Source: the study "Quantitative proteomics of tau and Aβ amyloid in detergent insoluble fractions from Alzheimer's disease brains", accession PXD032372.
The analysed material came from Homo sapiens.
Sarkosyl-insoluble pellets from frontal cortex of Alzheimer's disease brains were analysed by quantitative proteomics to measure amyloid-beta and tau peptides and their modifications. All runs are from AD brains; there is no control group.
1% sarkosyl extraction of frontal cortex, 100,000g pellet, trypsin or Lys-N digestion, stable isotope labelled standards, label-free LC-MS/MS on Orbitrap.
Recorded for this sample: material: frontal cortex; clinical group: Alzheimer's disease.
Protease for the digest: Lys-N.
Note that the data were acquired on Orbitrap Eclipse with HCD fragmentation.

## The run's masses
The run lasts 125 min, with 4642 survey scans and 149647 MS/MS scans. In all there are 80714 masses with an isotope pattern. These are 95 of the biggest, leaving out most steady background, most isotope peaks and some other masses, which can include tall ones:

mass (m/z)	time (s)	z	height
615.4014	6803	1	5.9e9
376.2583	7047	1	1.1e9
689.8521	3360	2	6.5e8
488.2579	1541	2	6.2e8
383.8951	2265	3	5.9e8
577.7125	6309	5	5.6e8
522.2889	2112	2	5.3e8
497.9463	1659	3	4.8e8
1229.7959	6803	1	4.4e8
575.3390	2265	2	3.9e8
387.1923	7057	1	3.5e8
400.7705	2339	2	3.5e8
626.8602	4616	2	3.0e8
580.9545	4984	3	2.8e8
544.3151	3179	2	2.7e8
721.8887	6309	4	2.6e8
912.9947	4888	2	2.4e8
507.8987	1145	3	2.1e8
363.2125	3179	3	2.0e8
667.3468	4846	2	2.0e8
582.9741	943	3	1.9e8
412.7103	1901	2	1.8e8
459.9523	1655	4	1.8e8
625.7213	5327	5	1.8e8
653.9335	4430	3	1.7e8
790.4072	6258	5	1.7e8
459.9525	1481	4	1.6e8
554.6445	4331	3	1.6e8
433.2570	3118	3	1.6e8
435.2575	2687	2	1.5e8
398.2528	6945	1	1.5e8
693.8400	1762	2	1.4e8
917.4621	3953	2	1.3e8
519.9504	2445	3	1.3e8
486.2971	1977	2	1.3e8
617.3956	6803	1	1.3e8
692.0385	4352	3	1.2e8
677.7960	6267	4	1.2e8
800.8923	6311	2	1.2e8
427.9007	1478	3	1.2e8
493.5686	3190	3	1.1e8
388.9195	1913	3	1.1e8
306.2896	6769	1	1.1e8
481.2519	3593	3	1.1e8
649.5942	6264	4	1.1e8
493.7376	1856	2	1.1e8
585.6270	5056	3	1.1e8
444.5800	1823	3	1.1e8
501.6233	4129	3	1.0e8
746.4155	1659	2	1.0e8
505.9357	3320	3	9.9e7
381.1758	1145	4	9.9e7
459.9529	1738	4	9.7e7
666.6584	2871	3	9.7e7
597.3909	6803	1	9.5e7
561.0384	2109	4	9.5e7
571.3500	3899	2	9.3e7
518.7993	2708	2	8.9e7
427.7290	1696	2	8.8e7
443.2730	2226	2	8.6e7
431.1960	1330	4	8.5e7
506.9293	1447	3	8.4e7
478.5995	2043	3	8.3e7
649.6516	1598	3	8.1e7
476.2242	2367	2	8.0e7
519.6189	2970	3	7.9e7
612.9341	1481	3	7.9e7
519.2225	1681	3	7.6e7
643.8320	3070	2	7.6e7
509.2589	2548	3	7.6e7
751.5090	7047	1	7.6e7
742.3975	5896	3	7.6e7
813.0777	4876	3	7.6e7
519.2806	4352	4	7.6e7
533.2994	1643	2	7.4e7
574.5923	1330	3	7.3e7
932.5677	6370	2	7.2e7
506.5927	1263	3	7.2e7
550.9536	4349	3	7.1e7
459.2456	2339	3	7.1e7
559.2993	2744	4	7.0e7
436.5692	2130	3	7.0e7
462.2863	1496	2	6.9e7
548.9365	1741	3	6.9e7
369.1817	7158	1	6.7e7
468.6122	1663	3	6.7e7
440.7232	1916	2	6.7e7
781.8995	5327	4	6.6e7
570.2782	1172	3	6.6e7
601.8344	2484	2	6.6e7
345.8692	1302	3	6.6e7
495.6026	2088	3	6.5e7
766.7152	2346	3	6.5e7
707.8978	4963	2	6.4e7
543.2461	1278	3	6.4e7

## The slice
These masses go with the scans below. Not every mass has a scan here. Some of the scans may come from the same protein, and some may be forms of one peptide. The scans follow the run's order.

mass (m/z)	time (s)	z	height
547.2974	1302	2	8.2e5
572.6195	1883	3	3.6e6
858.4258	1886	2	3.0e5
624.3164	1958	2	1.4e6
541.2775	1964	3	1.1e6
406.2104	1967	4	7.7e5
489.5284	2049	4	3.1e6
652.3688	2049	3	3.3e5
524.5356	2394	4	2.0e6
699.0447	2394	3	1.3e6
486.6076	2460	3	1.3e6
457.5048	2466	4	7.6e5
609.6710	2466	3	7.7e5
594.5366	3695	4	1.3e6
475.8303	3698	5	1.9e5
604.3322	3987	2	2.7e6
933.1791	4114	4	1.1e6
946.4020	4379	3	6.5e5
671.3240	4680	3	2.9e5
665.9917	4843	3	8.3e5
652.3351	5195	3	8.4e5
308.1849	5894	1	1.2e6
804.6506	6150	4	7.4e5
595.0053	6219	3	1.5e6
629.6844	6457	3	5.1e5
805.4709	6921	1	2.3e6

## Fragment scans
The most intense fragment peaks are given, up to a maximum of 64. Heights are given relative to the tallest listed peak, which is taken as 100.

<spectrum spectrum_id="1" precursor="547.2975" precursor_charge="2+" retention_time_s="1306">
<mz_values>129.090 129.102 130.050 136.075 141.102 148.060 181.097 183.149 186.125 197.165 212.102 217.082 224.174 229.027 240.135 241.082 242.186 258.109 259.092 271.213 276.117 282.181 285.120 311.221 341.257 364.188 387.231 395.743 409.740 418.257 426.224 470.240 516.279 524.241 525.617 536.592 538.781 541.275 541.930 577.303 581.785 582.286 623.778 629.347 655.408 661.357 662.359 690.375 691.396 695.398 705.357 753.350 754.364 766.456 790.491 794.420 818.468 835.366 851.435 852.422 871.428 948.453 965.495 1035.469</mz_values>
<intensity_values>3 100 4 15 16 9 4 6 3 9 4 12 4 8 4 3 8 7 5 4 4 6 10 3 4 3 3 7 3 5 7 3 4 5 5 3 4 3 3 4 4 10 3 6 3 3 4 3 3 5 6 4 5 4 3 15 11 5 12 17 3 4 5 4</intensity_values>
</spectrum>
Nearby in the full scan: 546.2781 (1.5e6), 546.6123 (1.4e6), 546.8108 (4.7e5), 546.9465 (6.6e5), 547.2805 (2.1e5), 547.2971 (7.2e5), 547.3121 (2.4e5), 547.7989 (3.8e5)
Possible identities:
1. KIVKDAYQE (0.99)
Protein: NADP-dependent malic enzyme (ME1, P48163)
Fragment annotation: 130.050: y1-18, 136.075: immonium Y, 148.060: y1, 224.174: b2-18, 242.186: b2, 258.109: y2-18, 259.092: y2-17, 276.117: y2, 341.257: b3, 409.740: b7^2, 538.781: parent-17^2, 655.408: b6, 753.350: y6, 818.468: b7, 852.422: y7, 948.453: y8-17, 965.495: y8

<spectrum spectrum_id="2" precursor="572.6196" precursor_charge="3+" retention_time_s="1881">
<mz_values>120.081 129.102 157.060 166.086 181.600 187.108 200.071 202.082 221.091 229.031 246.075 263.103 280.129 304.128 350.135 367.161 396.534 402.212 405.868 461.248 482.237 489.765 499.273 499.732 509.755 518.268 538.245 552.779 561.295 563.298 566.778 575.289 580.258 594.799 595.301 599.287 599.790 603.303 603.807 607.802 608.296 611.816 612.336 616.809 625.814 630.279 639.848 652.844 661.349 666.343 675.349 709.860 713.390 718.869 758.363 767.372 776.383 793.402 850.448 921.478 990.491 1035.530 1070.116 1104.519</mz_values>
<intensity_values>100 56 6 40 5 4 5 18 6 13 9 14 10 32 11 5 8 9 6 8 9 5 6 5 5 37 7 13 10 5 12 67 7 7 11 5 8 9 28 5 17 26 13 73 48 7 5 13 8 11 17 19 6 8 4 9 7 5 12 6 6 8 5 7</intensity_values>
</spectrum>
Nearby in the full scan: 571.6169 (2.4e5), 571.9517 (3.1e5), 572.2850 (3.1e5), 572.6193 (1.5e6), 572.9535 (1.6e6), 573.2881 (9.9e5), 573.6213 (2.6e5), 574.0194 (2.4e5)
Possible identities:
1. KNQQITHANNTVSNF (0.99)
Protein: Heat shock protein 105 kDa (HSPH1, Q92598)
Fragment annotation: 120.081: immonium F, 166.086: y1, 187.108: internal VS, 202.082: internal SN, 263.103: y2-17, 280.129: y2, 350.135: y3-17, 367.161: y3, 461.248: b8^2, 482.237: b4-17, 509.755: b9-17^2, 518.268: b9^2, 566.778: b10-17^2, 575.289: b10^2, 616.809: b11-18^2, 625.814: b11^2, 666.343: b12-18^2, 675.349: b12^2, 709.860: b13-18^2, 713.390: b6, 718.869: b13^2, 767.372: b14-17^2, 850.448: b7, 921.478: b8, 1035.530: b9

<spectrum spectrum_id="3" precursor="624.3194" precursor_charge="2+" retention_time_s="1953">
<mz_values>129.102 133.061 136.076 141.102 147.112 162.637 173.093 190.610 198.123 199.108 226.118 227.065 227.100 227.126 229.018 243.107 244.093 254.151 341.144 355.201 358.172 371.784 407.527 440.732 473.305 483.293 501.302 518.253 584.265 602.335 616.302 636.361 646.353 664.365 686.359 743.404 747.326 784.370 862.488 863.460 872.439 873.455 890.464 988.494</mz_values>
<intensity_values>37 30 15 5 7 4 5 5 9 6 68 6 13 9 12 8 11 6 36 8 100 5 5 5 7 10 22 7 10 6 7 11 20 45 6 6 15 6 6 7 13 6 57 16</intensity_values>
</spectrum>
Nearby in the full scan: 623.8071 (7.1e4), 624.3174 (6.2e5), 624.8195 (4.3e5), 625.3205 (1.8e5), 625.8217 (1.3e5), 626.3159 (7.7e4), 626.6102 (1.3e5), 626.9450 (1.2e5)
Possible identities:
1. KTATVYPEPQN (0.90)
Protein: NADP-dependent malic enzyme (ME1, P48163)
Fragment annotation: 133.061: y1, 136.076: immonium Y, 173.093: internal TA, 198.123: internal PQ-28, 199.108: internal PE-28, 226.118: internal PQ, 227.100: internal PE, 243.107: y2-18, 244.093: y2-17, 341.144: y3-17, 358.172: y3, 473.305: a5, 483.293: b5-18, 501.302: b5, 584.265: y5, 646.353: b6-18, 664.365: b6, 743.404: b7-18, 747.326: y6, 890.464: b8

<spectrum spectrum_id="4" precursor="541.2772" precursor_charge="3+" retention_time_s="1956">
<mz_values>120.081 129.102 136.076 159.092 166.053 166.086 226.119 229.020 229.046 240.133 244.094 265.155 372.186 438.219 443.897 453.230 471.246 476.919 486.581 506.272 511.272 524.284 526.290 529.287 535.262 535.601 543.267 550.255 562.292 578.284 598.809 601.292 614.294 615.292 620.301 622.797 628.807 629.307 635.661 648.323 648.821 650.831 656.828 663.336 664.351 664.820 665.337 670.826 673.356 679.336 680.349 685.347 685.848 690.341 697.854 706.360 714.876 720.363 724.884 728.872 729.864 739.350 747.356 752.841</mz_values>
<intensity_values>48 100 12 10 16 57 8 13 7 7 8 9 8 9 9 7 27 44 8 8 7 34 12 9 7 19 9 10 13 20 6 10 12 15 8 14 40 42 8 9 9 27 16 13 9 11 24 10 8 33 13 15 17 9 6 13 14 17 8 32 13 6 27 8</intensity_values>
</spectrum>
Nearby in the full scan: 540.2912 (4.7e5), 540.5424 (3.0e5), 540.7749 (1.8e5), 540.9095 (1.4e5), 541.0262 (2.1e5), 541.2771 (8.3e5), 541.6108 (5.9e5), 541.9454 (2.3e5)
Possible identities:
1. KNENESEKRELVF (0.99)
Protein: Eukaryotic translation initiation factor 1A, Y-chromosomal (EIF1AY, O14602) (or a close relative)
Fragment annotation: 120.081: immonium F, 166.086: y1, 226.119: b2-17, 265.155: y2, 372.186: b3, 535.601: parent-17^3, 622.797: b10^2, 670.826: b11-17^2, 679.336: b11^2, 690.341: y11^2, 720.363: b12-17^2, 728.872: b12^2, 747.356: y12^2

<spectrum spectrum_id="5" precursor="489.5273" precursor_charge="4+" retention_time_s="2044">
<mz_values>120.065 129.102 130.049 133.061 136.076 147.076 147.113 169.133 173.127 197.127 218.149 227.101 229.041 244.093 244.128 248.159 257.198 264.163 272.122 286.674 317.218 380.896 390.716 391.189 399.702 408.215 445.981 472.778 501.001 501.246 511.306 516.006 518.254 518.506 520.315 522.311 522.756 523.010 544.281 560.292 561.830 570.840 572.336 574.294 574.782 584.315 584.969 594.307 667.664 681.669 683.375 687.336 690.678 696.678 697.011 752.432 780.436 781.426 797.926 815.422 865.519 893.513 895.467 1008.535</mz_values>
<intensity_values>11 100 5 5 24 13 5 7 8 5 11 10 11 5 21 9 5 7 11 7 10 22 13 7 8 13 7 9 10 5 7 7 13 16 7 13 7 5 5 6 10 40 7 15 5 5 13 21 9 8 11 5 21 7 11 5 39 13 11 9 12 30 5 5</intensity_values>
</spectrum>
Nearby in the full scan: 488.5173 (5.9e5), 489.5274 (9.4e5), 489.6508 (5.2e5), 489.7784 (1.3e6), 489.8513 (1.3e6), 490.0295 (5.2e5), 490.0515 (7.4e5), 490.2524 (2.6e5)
Possible identities:
1. KKSLDQDPVVRAQEIKT (0.99)
Protein: Heat shock protein 105 kDa (HSPH1, Q92598)
Fragment annotation: 120.065: y1, 129.102: b2^2, 248.159: y2, 257.198: b2, 286.674: b5^2, 380.896: y10^3, 399.702: b7-17^2, 408.215: b7^2, 472.778: y8^2, 522.311: y9^2, 561.830: y10-18^2, 570.840: y10^2, 572.336: b5, 683.375: b6-17, 797.926: b14^2, 815.422: b7

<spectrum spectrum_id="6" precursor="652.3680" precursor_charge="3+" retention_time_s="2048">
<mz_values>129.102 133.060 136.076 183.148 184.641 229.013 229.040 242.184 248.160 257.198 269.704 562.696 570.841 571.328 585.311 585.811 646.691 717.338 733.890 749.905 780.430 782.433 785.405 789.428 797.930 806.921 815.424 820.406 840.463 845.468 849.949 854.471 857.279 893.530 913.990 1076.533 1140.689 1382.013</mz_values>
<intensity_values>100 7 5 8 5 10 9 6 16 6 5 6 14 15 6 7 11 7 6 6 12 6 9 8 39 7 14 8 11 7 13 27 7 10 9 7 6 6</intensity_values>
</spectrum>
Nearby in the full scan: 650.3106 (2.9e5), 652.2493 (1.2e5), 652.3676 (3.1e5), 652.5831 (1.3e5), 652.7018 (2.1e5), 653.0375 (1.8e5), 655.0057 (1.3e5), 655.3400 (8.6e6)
Same neutral mass as scan 5, in a different charge state and at about the same time. The peaks in common include scan 5's b2, b2^2, b7, b14^2, y2 and y10^2.
Possible identities:
1. KKSLDQDPVVRAQEIKT (0.90)
Protein: Heat shock protein 105 kDa (HSPH1, Q92598)
Fragment annotation: 129.102: b2^2, 242.184: internal IK, 248.160: y2, 257.198: b2, 570.841: y10^2, 646.691: parent-17^3, 749.905: y13^2, 789.428: b14-17^2, 797.930: b14^2, 815.424: b7, 845.468: y7, 849.949: y15^2, 854.471: b15^2, 913.990: y16^2, 1140.689: y10

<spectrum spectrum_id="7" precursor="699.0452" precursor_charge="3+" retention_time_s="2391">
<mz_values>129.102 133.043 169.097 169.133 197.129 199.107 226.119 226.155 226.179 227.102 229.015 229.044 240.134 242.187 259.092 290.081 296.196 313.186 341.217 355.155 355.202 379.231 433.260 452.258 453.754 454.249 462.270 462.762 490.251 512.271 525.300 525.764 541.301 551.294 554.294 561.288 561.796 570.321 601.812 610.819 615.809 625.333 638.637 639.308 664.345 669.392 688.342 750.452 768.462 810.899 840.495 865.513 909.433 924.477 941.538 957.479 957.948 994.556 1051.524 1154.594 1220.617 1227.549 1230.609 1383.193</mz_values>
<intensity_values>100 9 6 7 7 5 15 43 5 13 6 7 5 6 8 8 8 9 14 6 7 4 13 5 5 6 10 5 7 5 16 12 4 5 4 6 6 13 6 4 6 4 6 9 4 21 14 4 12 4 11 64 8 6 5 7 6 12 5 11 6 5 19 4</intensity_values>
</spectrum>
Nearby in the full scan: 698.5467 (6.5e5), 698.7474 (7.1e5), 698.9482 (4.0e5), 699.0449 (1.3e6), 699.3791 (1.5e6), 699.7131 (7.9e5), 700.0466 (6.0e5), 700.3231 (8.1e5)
Possible identities:
1. KIKELNNTC(+57.02)EPVVTQPKP (0.99)
Protein: Heat shock protein 105 kDa (HSPH1, Q92598)
Fragment annotation: 133.043: immonium C(cam), 226.155: y2-18, 242.187: b2, 296.196: internal PVV, 341.217: y3, 433.260: y8^2, 462.270: b8-18^2, 462.762: b8-17^2, 525.300: internal PVVTQ, 551.294: b9^2, 570.321: y5, 615.809: b10^2, 664.345: b11^2, 669.392: y6, 750.452: y7-18, 768.462: y7, 840.495: b7, 865.513: y8, 941.538: b8, 994.556: y9, 1154.594: y10, 1230.609: b10

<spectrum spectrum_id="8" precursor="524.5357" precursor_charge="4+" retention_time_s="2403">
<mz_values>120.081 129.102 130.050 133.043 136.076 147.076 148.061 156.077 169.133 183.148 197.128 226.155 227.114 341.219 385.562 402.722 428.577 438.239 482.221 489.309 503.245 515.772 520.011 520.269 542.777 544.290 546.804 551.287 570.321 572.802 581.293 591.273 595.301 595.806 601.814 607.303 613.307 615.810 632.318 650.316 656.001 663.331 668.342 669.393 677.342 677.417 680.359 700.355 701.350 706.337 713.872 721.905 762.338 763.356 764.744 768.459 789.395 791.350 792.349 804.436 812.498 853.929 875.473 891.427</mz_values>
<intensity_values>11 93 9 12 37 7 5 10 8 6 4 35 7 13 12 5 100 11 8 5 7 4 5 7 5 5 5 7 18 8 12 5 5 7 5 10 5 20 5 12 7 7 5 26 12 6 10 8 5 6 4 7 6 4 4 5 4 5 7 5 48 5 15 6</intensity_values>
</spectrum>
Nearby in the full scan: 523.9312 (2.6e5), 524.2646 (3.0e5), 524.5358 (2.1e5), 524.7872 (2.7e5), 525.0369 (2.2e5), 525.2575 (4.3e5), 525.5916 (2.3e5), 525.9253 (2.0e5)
Same neutral mass as scan 7, at another charge and at about the same time. Recurring here: scan 7's b9^2, b10^2, y3, y5, y6 and y7.
Possible identities:
1. KIKELNNTC(+57.02)EPVVTQPKP (0.90)
Protein: Heat shock protein 105 kDa (HSPH1, Q92598)
Fragment annotation: 133.043: immonium C(cam), 226.155: y2-18, 341.219: y3, 542.777: b9-17^2, 551.287: b9^2, 570.321: y5, 607.303: b10-17^2, 615.810: b10^2, 669.393: y6, 713.872: b12^2, 768.459: y7

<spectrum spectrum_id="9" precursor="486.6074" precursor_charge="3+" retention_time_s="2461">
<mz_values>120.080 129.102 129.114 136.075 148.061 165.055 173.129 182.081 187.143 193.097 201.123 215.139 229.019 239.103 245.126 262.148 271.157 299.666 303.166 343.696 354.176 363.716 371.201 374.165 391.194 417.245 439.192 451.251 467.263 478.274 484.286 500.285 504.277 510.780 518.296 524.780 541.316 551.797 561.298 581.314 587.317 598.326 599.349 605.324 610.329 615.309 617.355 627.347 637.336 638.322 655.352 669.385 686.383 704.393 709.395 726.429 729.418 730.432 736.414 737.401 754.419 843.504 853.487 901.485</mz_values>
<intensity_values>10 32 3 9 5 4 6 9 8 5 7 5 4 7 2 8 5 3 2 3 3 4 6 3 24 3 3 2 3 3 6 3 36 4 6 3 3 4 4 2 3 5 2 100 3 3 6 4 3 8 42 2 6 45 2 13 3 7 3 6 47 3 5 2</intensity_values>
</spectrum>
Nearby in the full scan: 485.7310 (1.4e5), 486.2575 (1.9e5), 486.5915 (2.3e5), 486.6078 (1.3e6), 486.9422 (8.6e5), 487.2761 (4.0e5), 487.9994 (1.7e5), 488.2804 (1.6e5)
Possible identities:
1. KAGNLGGGVVTIERS (0.99)
Protein: Large ribosomal subunit protein eL22 (RPL22, P35268)
Fragment annotation: 120.080: b3-18^2, 129.114: immonium R, 173.129: internal VT-28, 187.143: internal TI-28, 201.123: internal VT, 215.139: internal TI, 245.126: y2-17, 262.148: y2, 271.157: b6^2, 299.666: b7^2, 303.166: y5^2, 343.696: y6-18^2, 354.176: b4-17, 371.201: b4, 374.165: y3-17, 391.194: y3, 467.263: b5-17, 484.286: b5, 500.285: internal TIER, 504.277: y4, 587.317: y5-18, 598.326: b7, 605.324: y5, 637.336: b8-18, 638.322: b8-17, 655.352: b8, 686.383: y6-18, 704.393: y6, 736.414: b9-18, 737.401: b9-17, 754.419: b9, 853.487: b10

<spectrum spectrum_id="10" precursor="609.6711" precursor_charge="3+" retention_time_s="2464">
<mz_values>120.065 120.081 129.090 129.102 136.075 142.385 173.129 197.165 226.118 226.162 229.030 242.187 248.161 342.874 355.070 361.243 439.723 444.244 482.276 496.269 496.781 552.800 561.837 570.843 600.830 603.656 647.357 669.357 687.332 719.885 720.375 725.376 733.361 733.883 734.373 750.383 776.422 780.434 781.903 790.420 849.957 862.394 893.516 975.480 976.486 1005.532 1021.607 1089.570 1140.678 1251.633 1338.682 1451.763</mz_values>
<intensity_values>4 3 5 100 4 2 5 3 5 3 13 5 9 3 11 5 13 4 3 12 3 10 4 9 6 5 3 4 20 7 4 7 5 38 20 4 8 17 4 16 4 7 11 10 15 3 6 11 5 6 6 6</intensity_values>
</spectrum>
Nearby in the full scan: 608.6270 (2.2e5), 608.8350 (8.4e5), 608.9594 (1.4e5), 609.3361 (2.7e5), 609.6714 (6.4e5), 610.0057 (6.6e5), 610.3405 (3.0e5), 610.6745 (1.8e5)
Against scan 5, this peptide measures about 128.09 Da lighter. Shared peaks include that scan's y1, y2 and y10^2. Shifted by that mass, divided by the ion's charge: scan 5's b5 to 444.244 (b4 here), b7 to 687.332 (b6 here), b14^2 to 733.883 (b13^2 here).
Possible identities:
1. KSLDQDPVVRAQEIKT (0.90)
Protein: Heat shock protein 105 kDa (HSPH1, Q92598)
Fragment annotation: 120.065: y1, 248.161: y2, 361.243: y3, 444.244: b4, 561.837: y10-18^2, 570.843: y10^2, 603.656: parent-18^3, 669.357: b12^2, 687.332: b6, 725.376: b13-17^2, 733.883: b13^2, 781.903: b14-17^2, 790.420: b14^2, 849.957: y15^2, 1140.678: y10

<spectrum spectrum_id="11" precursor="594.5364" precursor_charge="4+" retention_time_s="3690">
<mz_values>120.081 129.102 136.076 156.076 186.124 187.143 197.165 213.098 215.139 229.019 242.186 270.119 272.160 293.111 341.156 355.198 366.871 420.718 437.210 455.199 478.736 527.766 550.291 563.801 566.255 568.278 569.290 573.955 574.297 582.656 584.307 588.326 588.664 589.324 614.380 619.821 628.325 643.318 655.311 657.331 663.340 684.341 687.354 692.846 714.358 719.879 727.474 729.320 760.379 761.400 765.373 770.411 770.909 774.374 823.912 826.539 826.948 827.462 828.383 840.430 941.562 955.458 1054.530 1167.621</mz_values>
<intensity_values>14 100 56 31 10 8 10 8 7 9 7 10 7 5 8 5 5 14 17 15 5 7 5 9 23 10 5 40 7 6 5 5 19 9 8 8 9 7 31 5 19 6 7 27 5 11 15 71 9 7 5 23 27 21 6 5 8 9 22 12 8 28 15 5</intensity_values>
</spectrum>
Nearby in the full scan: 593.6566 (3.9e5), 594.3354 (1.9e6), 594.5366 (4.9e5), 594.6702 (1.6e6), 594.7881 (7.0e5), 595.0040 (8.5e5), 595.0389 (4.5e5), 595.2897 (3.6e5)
Possible identities:
1. KERNDAKNAVEEYVYEFRD (0.99)
Protein: Heat shock protein 105 kDa (HSPH1, Q92598)
Fragment annotation: 120.081: immonium F, 136.076: immonium Y, 437.210: y3, 563.801: b10^2, 566.255: y4, 619.821: b11-17^2, 628.325: b11^2, 643.318: b5, 684.341: b12-17^2, 692.846: b12^2, 714.358: b6, 729.320: y5, 765.373: b13-18^2, 774.374: b13^2, 823.912: b14^2, 828.383: y6
Looks chimeric with: KLTLSALVDGKSINAGGH, 3+, precursor 594.33. Ions: 156.076: y1, 213.098: y2, 242.186: b2, 270.119: y3, 341.156: y4, 455.199: y5, 655.311: y7, 727.474: b7, 826.539: b8, 840.430: y9, 941.562: b9, 955.458: y10, 1054.530: y11

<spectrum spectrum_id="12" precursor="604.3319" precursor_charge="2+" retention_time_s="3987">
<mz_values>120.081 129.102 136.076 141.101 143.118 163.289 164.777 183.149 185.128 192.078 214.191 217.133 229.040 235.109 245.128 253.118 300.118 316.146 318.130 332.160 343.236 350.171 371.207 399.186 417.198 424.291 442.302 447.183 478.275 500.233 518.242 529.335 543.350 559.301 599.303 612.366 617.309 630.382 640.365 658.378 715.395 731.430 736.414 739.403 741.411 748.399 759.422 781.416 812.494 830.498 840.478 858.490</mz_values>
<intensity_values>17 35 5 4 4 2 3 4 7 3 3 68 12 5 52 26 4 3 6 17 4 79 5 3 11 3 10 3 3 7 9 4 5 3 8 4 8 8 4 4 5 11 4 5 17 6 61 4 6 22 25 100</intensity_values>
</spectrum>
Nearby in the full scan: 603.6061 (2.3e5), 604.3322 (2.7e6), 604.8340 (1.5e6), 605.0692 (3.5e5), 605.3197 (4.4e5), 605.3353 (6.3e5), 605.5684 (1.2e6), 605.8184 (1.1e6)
Possible identities:
1. KITVTSEVPFS (0.99)
Protein: Large ribosomal subunit protein eL22 (RPL22, P35268)
Fragment annotation: 120.081: immonium F, 214.191: a2, 217.133: internal PF-28, 235.109: y2-18, 245.128: internal PF, 253.118: y2, 300.118: internal TSE-18, 318.130: internal TSE, 332.160: y3-18, 343.236: b3, 350.171: y3, 371.207: b7-18^2, 417.198: internal VTSE, 424.291: b4-18, 442.302: b4, 478.275: b9^2, 543.350: b5, 612.366: b6-18, 630.382: b6, 731.430: a7, 741.411: b7-18, 759.422: b7, 830.498: a8, 840.478: b8-18, 858.490: b8

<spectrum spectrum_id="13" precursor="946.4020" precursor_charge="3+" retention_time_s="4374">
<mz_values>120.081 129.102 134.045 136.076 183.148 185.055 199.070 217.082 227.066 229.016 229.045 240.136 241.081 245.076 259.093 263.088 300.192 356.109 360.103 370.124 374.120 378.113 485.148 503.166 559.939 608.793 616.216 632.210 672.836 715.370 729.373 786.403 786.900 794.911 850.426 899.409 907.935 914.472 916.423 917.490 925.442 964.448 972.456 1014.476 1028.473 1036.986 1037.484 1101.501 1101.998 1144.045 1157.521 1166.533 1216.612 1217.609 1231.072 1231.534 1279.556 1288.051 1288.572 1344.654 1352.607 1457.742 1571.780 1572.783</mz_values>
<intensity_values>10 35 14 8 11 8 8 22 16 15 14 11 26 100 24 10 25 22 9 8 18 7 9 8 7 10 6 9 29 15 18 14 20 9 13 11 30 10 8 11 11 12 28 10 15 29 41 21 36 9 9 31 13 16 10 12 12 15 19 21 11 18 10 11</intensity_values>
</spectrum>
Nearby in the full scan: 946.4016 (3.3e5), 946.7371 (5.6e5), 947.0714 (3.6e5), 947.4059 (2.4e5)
Possible identities:
1. KESYELRYFQINQDEEEEEDED (0.99)
Protein: Large ribosomal subunit protein eL22 (RPL22, P35268)
Fragment annotation: 120.081: immonium F, 134.045: y1, 136.076: immonium Y, 199.070: internal ES-18, 217.082: internal ES, 240.136: b2-18, 241.081: internal EE-18, 245.076: y2-18, 259.093: internal EE, 263.088: y2, 356.109: internal DEE-18, 360.103: y3-18, 374.120: internal DEE, 378.113: y3, 608.793: b9^2, 672.836: b10^2, 729.373: b11^2, 786.403: b12^2, 786.900: b12^2 13C, 850.426: b13^2, 899.409: b14-17^2, 907.935: b14^2, 972.456: b15^2, 1028.473: b16-17^2, 1036.986: b16^2, 1037.484: b16^2 13C, 1101.501: b17^2, 1101.998: b17^2 13C, 1157.521: b18-17^2, 1216.612: b9, 1217.609: b9 13C, 1279.556: b20-17^2, 1288.051: b20^2, 1344.654: b10, 1457.742: b11, 1571.780: b12, 1572.783: b12 13C

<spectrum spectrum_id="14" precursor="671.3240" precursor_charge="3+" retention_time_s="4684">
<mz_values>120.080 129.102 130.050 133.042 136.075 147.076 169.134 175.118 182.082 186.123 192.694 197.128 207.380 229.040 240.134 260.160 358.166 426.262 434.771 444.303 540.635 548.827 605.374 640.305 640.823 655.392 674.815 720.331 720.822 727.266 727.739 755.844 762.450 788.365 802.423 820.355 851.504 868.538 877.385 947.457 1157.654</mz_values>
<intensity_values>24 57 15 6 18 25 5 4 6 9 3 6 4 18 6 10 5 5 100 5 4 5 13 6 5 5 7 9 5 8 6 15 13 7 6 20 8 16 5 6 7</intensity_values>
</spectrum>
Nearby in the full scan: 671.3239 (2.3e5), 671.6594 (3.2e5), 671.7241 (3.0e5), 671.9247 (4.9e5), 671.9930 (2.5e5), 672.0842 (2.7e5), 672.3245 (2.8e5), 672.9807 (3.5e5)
Possible identities:
1. KM(+15.99)NRSQFEELC(+57.02)AELLQ (0.90)
Protein: Heat shock protein 105 kDa (HSPH1, Q92598)
Fragment annotation: 120.080: immonium F, 130.050: y1-17, 133.042: immonium C(cam), 147.076: y1, 260.160: y2, 640.305: b10^2, 720.331: b11^2, 755.844: b12^2, 820.355: b13^2

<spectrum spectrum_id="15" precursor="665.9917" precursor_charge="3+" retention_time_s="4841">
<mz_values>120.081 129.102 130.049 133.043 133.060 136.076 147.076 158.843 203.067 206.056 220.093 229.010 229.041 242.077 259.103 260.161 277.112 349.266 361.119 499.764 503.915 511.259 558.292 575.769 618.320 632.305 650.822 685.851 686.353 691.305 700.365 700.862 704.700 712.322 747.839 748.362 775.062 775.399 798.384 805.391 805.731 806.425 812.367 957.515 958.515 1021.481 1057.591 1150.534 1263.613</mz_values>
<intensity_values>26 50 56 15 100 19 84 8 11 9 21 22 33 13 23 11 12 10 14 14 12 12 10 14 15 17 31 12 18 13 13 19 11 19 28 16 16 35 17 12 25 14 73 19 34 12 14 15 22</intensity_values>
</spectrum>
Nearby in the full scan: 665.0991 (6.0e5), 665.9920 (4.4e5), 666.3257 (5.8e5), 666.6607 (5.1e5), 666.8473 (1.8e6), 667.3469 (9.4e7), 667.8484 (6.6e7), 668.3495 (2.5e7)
Relative to scan 14, the neutral mass is about 16.00 Da lighter. Shared peaks include scan 14's y1 and y2. Moved by the same mass, divided by the ion's charge: scan 14's b10^2 to 632.305, b11^2 to 712.322, b12^2 to 747.839, b13^2 to 812.367.
Possible identities:
1. KMNRSQFEELC(+57.02)AELLQ (0.99)
Protein: Heat shock protein 105 kDa (HSPH1, Q92598)
Fragment annotation: 120.081: immonium F, 130.049: y1-17, 133.043: immonium C(cam), 147.076: y1, 260.161: y2, 361.119: internal C(+57.02)AE, 575.769: b9^2, 632.305: b10^2, 712.322: b11^2, 747.839: b12^2, 812.367: b13^2, 1021.481: b8, 1150.534: b9, 1263.613: b10

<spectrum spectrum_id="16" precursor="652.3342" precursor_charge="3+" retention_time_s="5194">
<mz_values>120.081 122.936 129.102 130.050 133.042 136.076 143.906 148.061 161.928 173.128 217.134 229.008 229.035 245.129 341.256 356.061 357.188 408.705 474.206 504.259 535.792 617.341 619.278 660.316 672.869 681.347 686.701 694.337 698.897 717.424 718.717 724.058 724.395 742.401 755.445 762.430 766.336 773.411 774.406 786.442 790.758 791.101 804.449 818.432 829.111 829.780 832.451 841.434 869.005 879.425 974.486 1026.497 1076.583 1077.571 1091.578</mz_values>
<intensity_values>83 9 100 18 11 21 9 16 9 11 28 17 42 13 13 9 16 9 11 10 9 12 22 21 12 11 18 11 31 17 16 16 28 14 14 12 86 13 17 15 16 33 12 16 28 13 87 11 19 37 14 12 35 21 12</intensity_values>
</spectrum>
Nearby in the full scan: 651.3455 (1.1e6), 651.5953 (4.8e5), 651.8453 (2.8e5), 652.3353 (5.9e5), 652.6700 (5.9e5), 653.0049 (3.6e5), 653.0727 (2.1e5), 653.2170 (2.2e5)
Possible identities:
1. KVLGTAFDPFLGGKNFDE (0.90)
Protein: Heat shock protein 105 kDa (HSPH1, Q92598)
Fragment annotation: 120.081: immonium F, 130.050: y1-18, 148.061: y1, 341.256: b3, 357.188: internal GGKN, 717.424: b7, 766.336: y7, 773.411: b15^2, 832.451: b8, 879.425: y8, 1026.497: y9, 1076.583: b10

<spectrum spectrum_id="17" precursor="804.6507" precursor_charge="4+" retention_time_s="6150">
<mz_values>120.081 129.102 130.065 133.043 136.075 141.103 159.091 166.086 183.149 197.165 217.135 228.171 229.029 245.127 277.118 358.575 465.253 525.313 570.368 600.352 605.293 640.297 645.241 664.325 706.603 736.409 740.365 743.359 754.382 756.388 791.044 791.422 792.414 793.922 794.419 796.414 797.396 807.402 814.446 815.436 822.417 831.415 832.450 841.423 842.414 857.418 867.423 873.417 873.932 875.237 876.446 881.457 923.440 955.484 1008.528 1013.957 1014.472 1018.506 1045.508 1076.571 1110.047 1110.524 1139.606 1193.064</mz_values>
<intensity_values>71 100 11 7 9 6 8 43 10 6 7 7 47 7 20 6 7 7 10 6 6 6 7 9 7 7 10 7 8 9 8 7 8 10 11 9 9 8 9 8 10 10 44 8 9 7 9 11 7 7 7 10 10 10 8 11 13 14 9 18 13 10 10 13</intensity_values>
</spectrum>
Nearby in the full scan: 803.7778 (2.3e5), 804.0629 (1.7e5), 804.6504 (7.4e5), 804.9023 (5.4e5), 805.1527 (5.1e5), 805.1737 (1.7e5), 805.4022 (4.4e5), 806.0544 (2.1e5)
Possible identities:
1. KVLGTAFDPFLGGKNFDEKLVEHFC(+57.02)AEF (0.90)
Protein: Heat shock protein 105 kDa (HSPH1, Q92598)
Fragment annotation: 120.081: immonium F, 133.043: immonium C(cam), 166.086: y1, 228.171: b2, 277.118: y2-18, 465.253: b9^2, 570.368: b6, 640.297: y10^2, 814.446: b8-18, 815.436: b8-17, 832.450: b8, 1013.957: y17^2, 1076.571: b10

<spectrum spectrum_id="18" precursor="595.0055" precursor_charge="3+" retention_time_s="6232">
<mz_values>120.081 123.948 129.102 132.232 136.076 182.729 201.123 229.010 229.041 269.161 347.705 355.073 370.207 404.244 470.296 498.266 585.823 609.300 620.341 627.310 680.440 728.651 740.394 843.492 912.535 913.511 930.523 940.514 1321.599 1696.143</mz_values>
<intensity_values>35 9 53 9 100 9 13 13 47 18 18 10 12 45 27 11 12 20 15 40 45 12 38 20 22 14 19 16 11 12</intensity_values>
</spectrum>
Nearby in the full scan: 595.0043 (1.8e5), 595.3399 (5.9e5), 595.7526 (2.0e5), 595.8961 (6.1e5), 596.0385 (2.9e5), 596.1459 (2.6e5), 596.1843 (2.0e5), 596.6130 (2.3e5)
Possible identities:
1. KIEVPLYSLLEQTHL (0.99)
Protein: Heat shock protein 105 kDa (HSPH1, Q92598)
Fragment annotation: 136.076: immonium Y, 201.123: internal SL, 269.161: y2, 370.207: y3, 470.296: b4, 498.266: y4, 609.300: y5-18, 627.310: y5, 680.440: b6, 740.394: y6, 843.492: b7, 913.511: b8-17, 930.523: b8, 940.514: y8

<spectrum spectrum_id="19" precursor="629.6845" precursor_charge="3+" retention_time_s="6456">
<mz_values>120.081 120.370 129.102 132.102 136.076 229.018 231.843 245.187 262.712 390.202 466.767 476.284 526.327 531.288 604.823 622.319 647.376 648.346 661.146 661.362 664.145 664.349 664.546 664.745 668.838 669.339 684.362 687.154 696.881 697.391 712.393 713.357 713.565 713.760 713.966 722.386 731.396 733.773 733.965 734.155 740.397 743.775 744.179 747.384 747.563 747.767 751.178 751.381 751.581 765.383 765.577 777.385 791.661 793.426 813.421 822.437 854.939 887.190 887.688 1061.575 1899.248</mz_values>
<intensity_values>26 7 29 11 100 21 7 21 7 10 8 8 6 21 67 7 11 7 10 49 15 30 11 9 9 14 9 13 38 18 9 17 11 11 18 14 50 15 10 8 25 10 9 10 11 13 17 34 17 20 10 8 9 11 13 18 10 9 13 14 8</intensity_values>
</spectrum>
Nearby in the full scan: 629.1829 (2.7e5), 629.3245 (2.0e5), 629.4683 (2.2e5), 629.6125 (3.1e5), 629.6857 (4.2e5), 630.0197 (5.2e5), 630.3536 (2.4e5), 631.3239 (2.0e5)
Possible identities:
1. KERPPNPIEFLASYLL (0.99)
Protein: Protein dpy-30 homolog (DPY30, Q9C005)
Fragment annotation: 120.081: immonium F, 132.102: y1, 136.076: immonium Y, 245.187: y2, 390.202: internal IEF, 466.767: b8^2, 531.288: b9^2, 604.823: b10^2, 661.362: b11^2, 696.881: b12^2, 722.386: b6, 731.396: b13-18^2, 740.397: b13^2, 813.421: b14-17^2, 1061.575: b9

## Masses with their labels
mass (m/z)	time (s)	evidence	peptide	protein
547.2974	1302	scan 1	KIVKDAYQE	ME1
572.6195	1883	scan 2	KNQQITHANNTVSNF	HSPH1
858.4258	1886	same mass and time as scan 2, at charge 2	KNQQITHANNTVSNF	HSPH1
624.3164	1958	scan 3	KTATVYPEPQN	ME1
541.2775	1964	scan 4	KNENESEKRELVF	EIF1AY (or a close relative)
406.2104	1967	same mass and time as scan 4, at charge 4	KNENESEKRELVF	EIF1AY (or a close relative)
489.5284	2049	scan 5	KKSLDQDPVVRAQEIKT	HSPH1
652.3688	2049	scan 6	KKSLDQDPVVRAQEIKT	HSPH1
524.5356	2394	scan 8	KIKELNNTC(+57.02)EPVVTQPKP	HSPH1
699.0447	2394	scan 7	KIKELNNTC(+57.02)EPVVTQPKP	HSPH1
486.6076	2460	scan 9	KAGNLGGGVVTIERS	RPL22
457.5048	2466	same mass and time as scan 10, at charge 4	KSLDQDPVVRAQEIKT	HSPH1
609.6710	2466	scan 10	KSLDQDPVVRAQEIKT	HSPH1
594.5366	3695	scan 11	KERNDAKNAVEEYVYEFRD	HSPH1
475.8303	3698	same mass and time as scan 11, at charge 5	KERNDAKNAVEEYVYEFRD	HSPH1
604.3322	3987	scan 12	KITVTSEVPFS	RPL22
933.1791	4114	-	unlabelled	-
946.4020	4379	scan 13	KESYELRYFQINQDEEEEEDED	RPL22
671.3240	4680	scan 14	KM(+15.99)NRSQFEELC(+57.02)AELLQ	HSPH1
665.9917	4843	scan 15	KMNRSQFEELC(+57.02)AELLQ	HSPH1
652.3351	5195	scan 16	KVLGTAFDPFLGGKNFDE	HSPH1
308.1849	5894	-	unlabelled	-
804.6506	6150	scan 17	KVLGTAFDPFLGGKNFDEKLVEHFC(+57.02)AEF	HSPH1
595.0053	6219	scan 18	KIEVPLYSLLEQTHL	HSPH1
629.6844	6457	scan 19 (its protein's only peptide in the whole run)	KERPPNPIEFLASYLL	DPY30 (rests on one peptide)
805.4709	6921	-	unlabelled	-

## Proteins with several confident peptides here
- Scans 1 and 3: 2 peptides of NADP-dependent malic enzyme (ME1, P48163). These scans cover residues 516-535 of its 572 residues.
- Scans 2, 5, 6, 7, 8, 10, 11, 14, 15, 16, 17 and 18: 9 peptides of Heat shock protein 105 kDa (HSPH1, Q92598). These scans cover residues 53-67, 221-248, 300-330, 629-647 and 771-805 of its 858 residues.
- Scans 9, 12 and 13: 3 peptides of Large ribosomal subunit protein eL22 (RPL22, P35268). These scans cover residues 52-66, 69-79 and 107-128 of its 128 residues.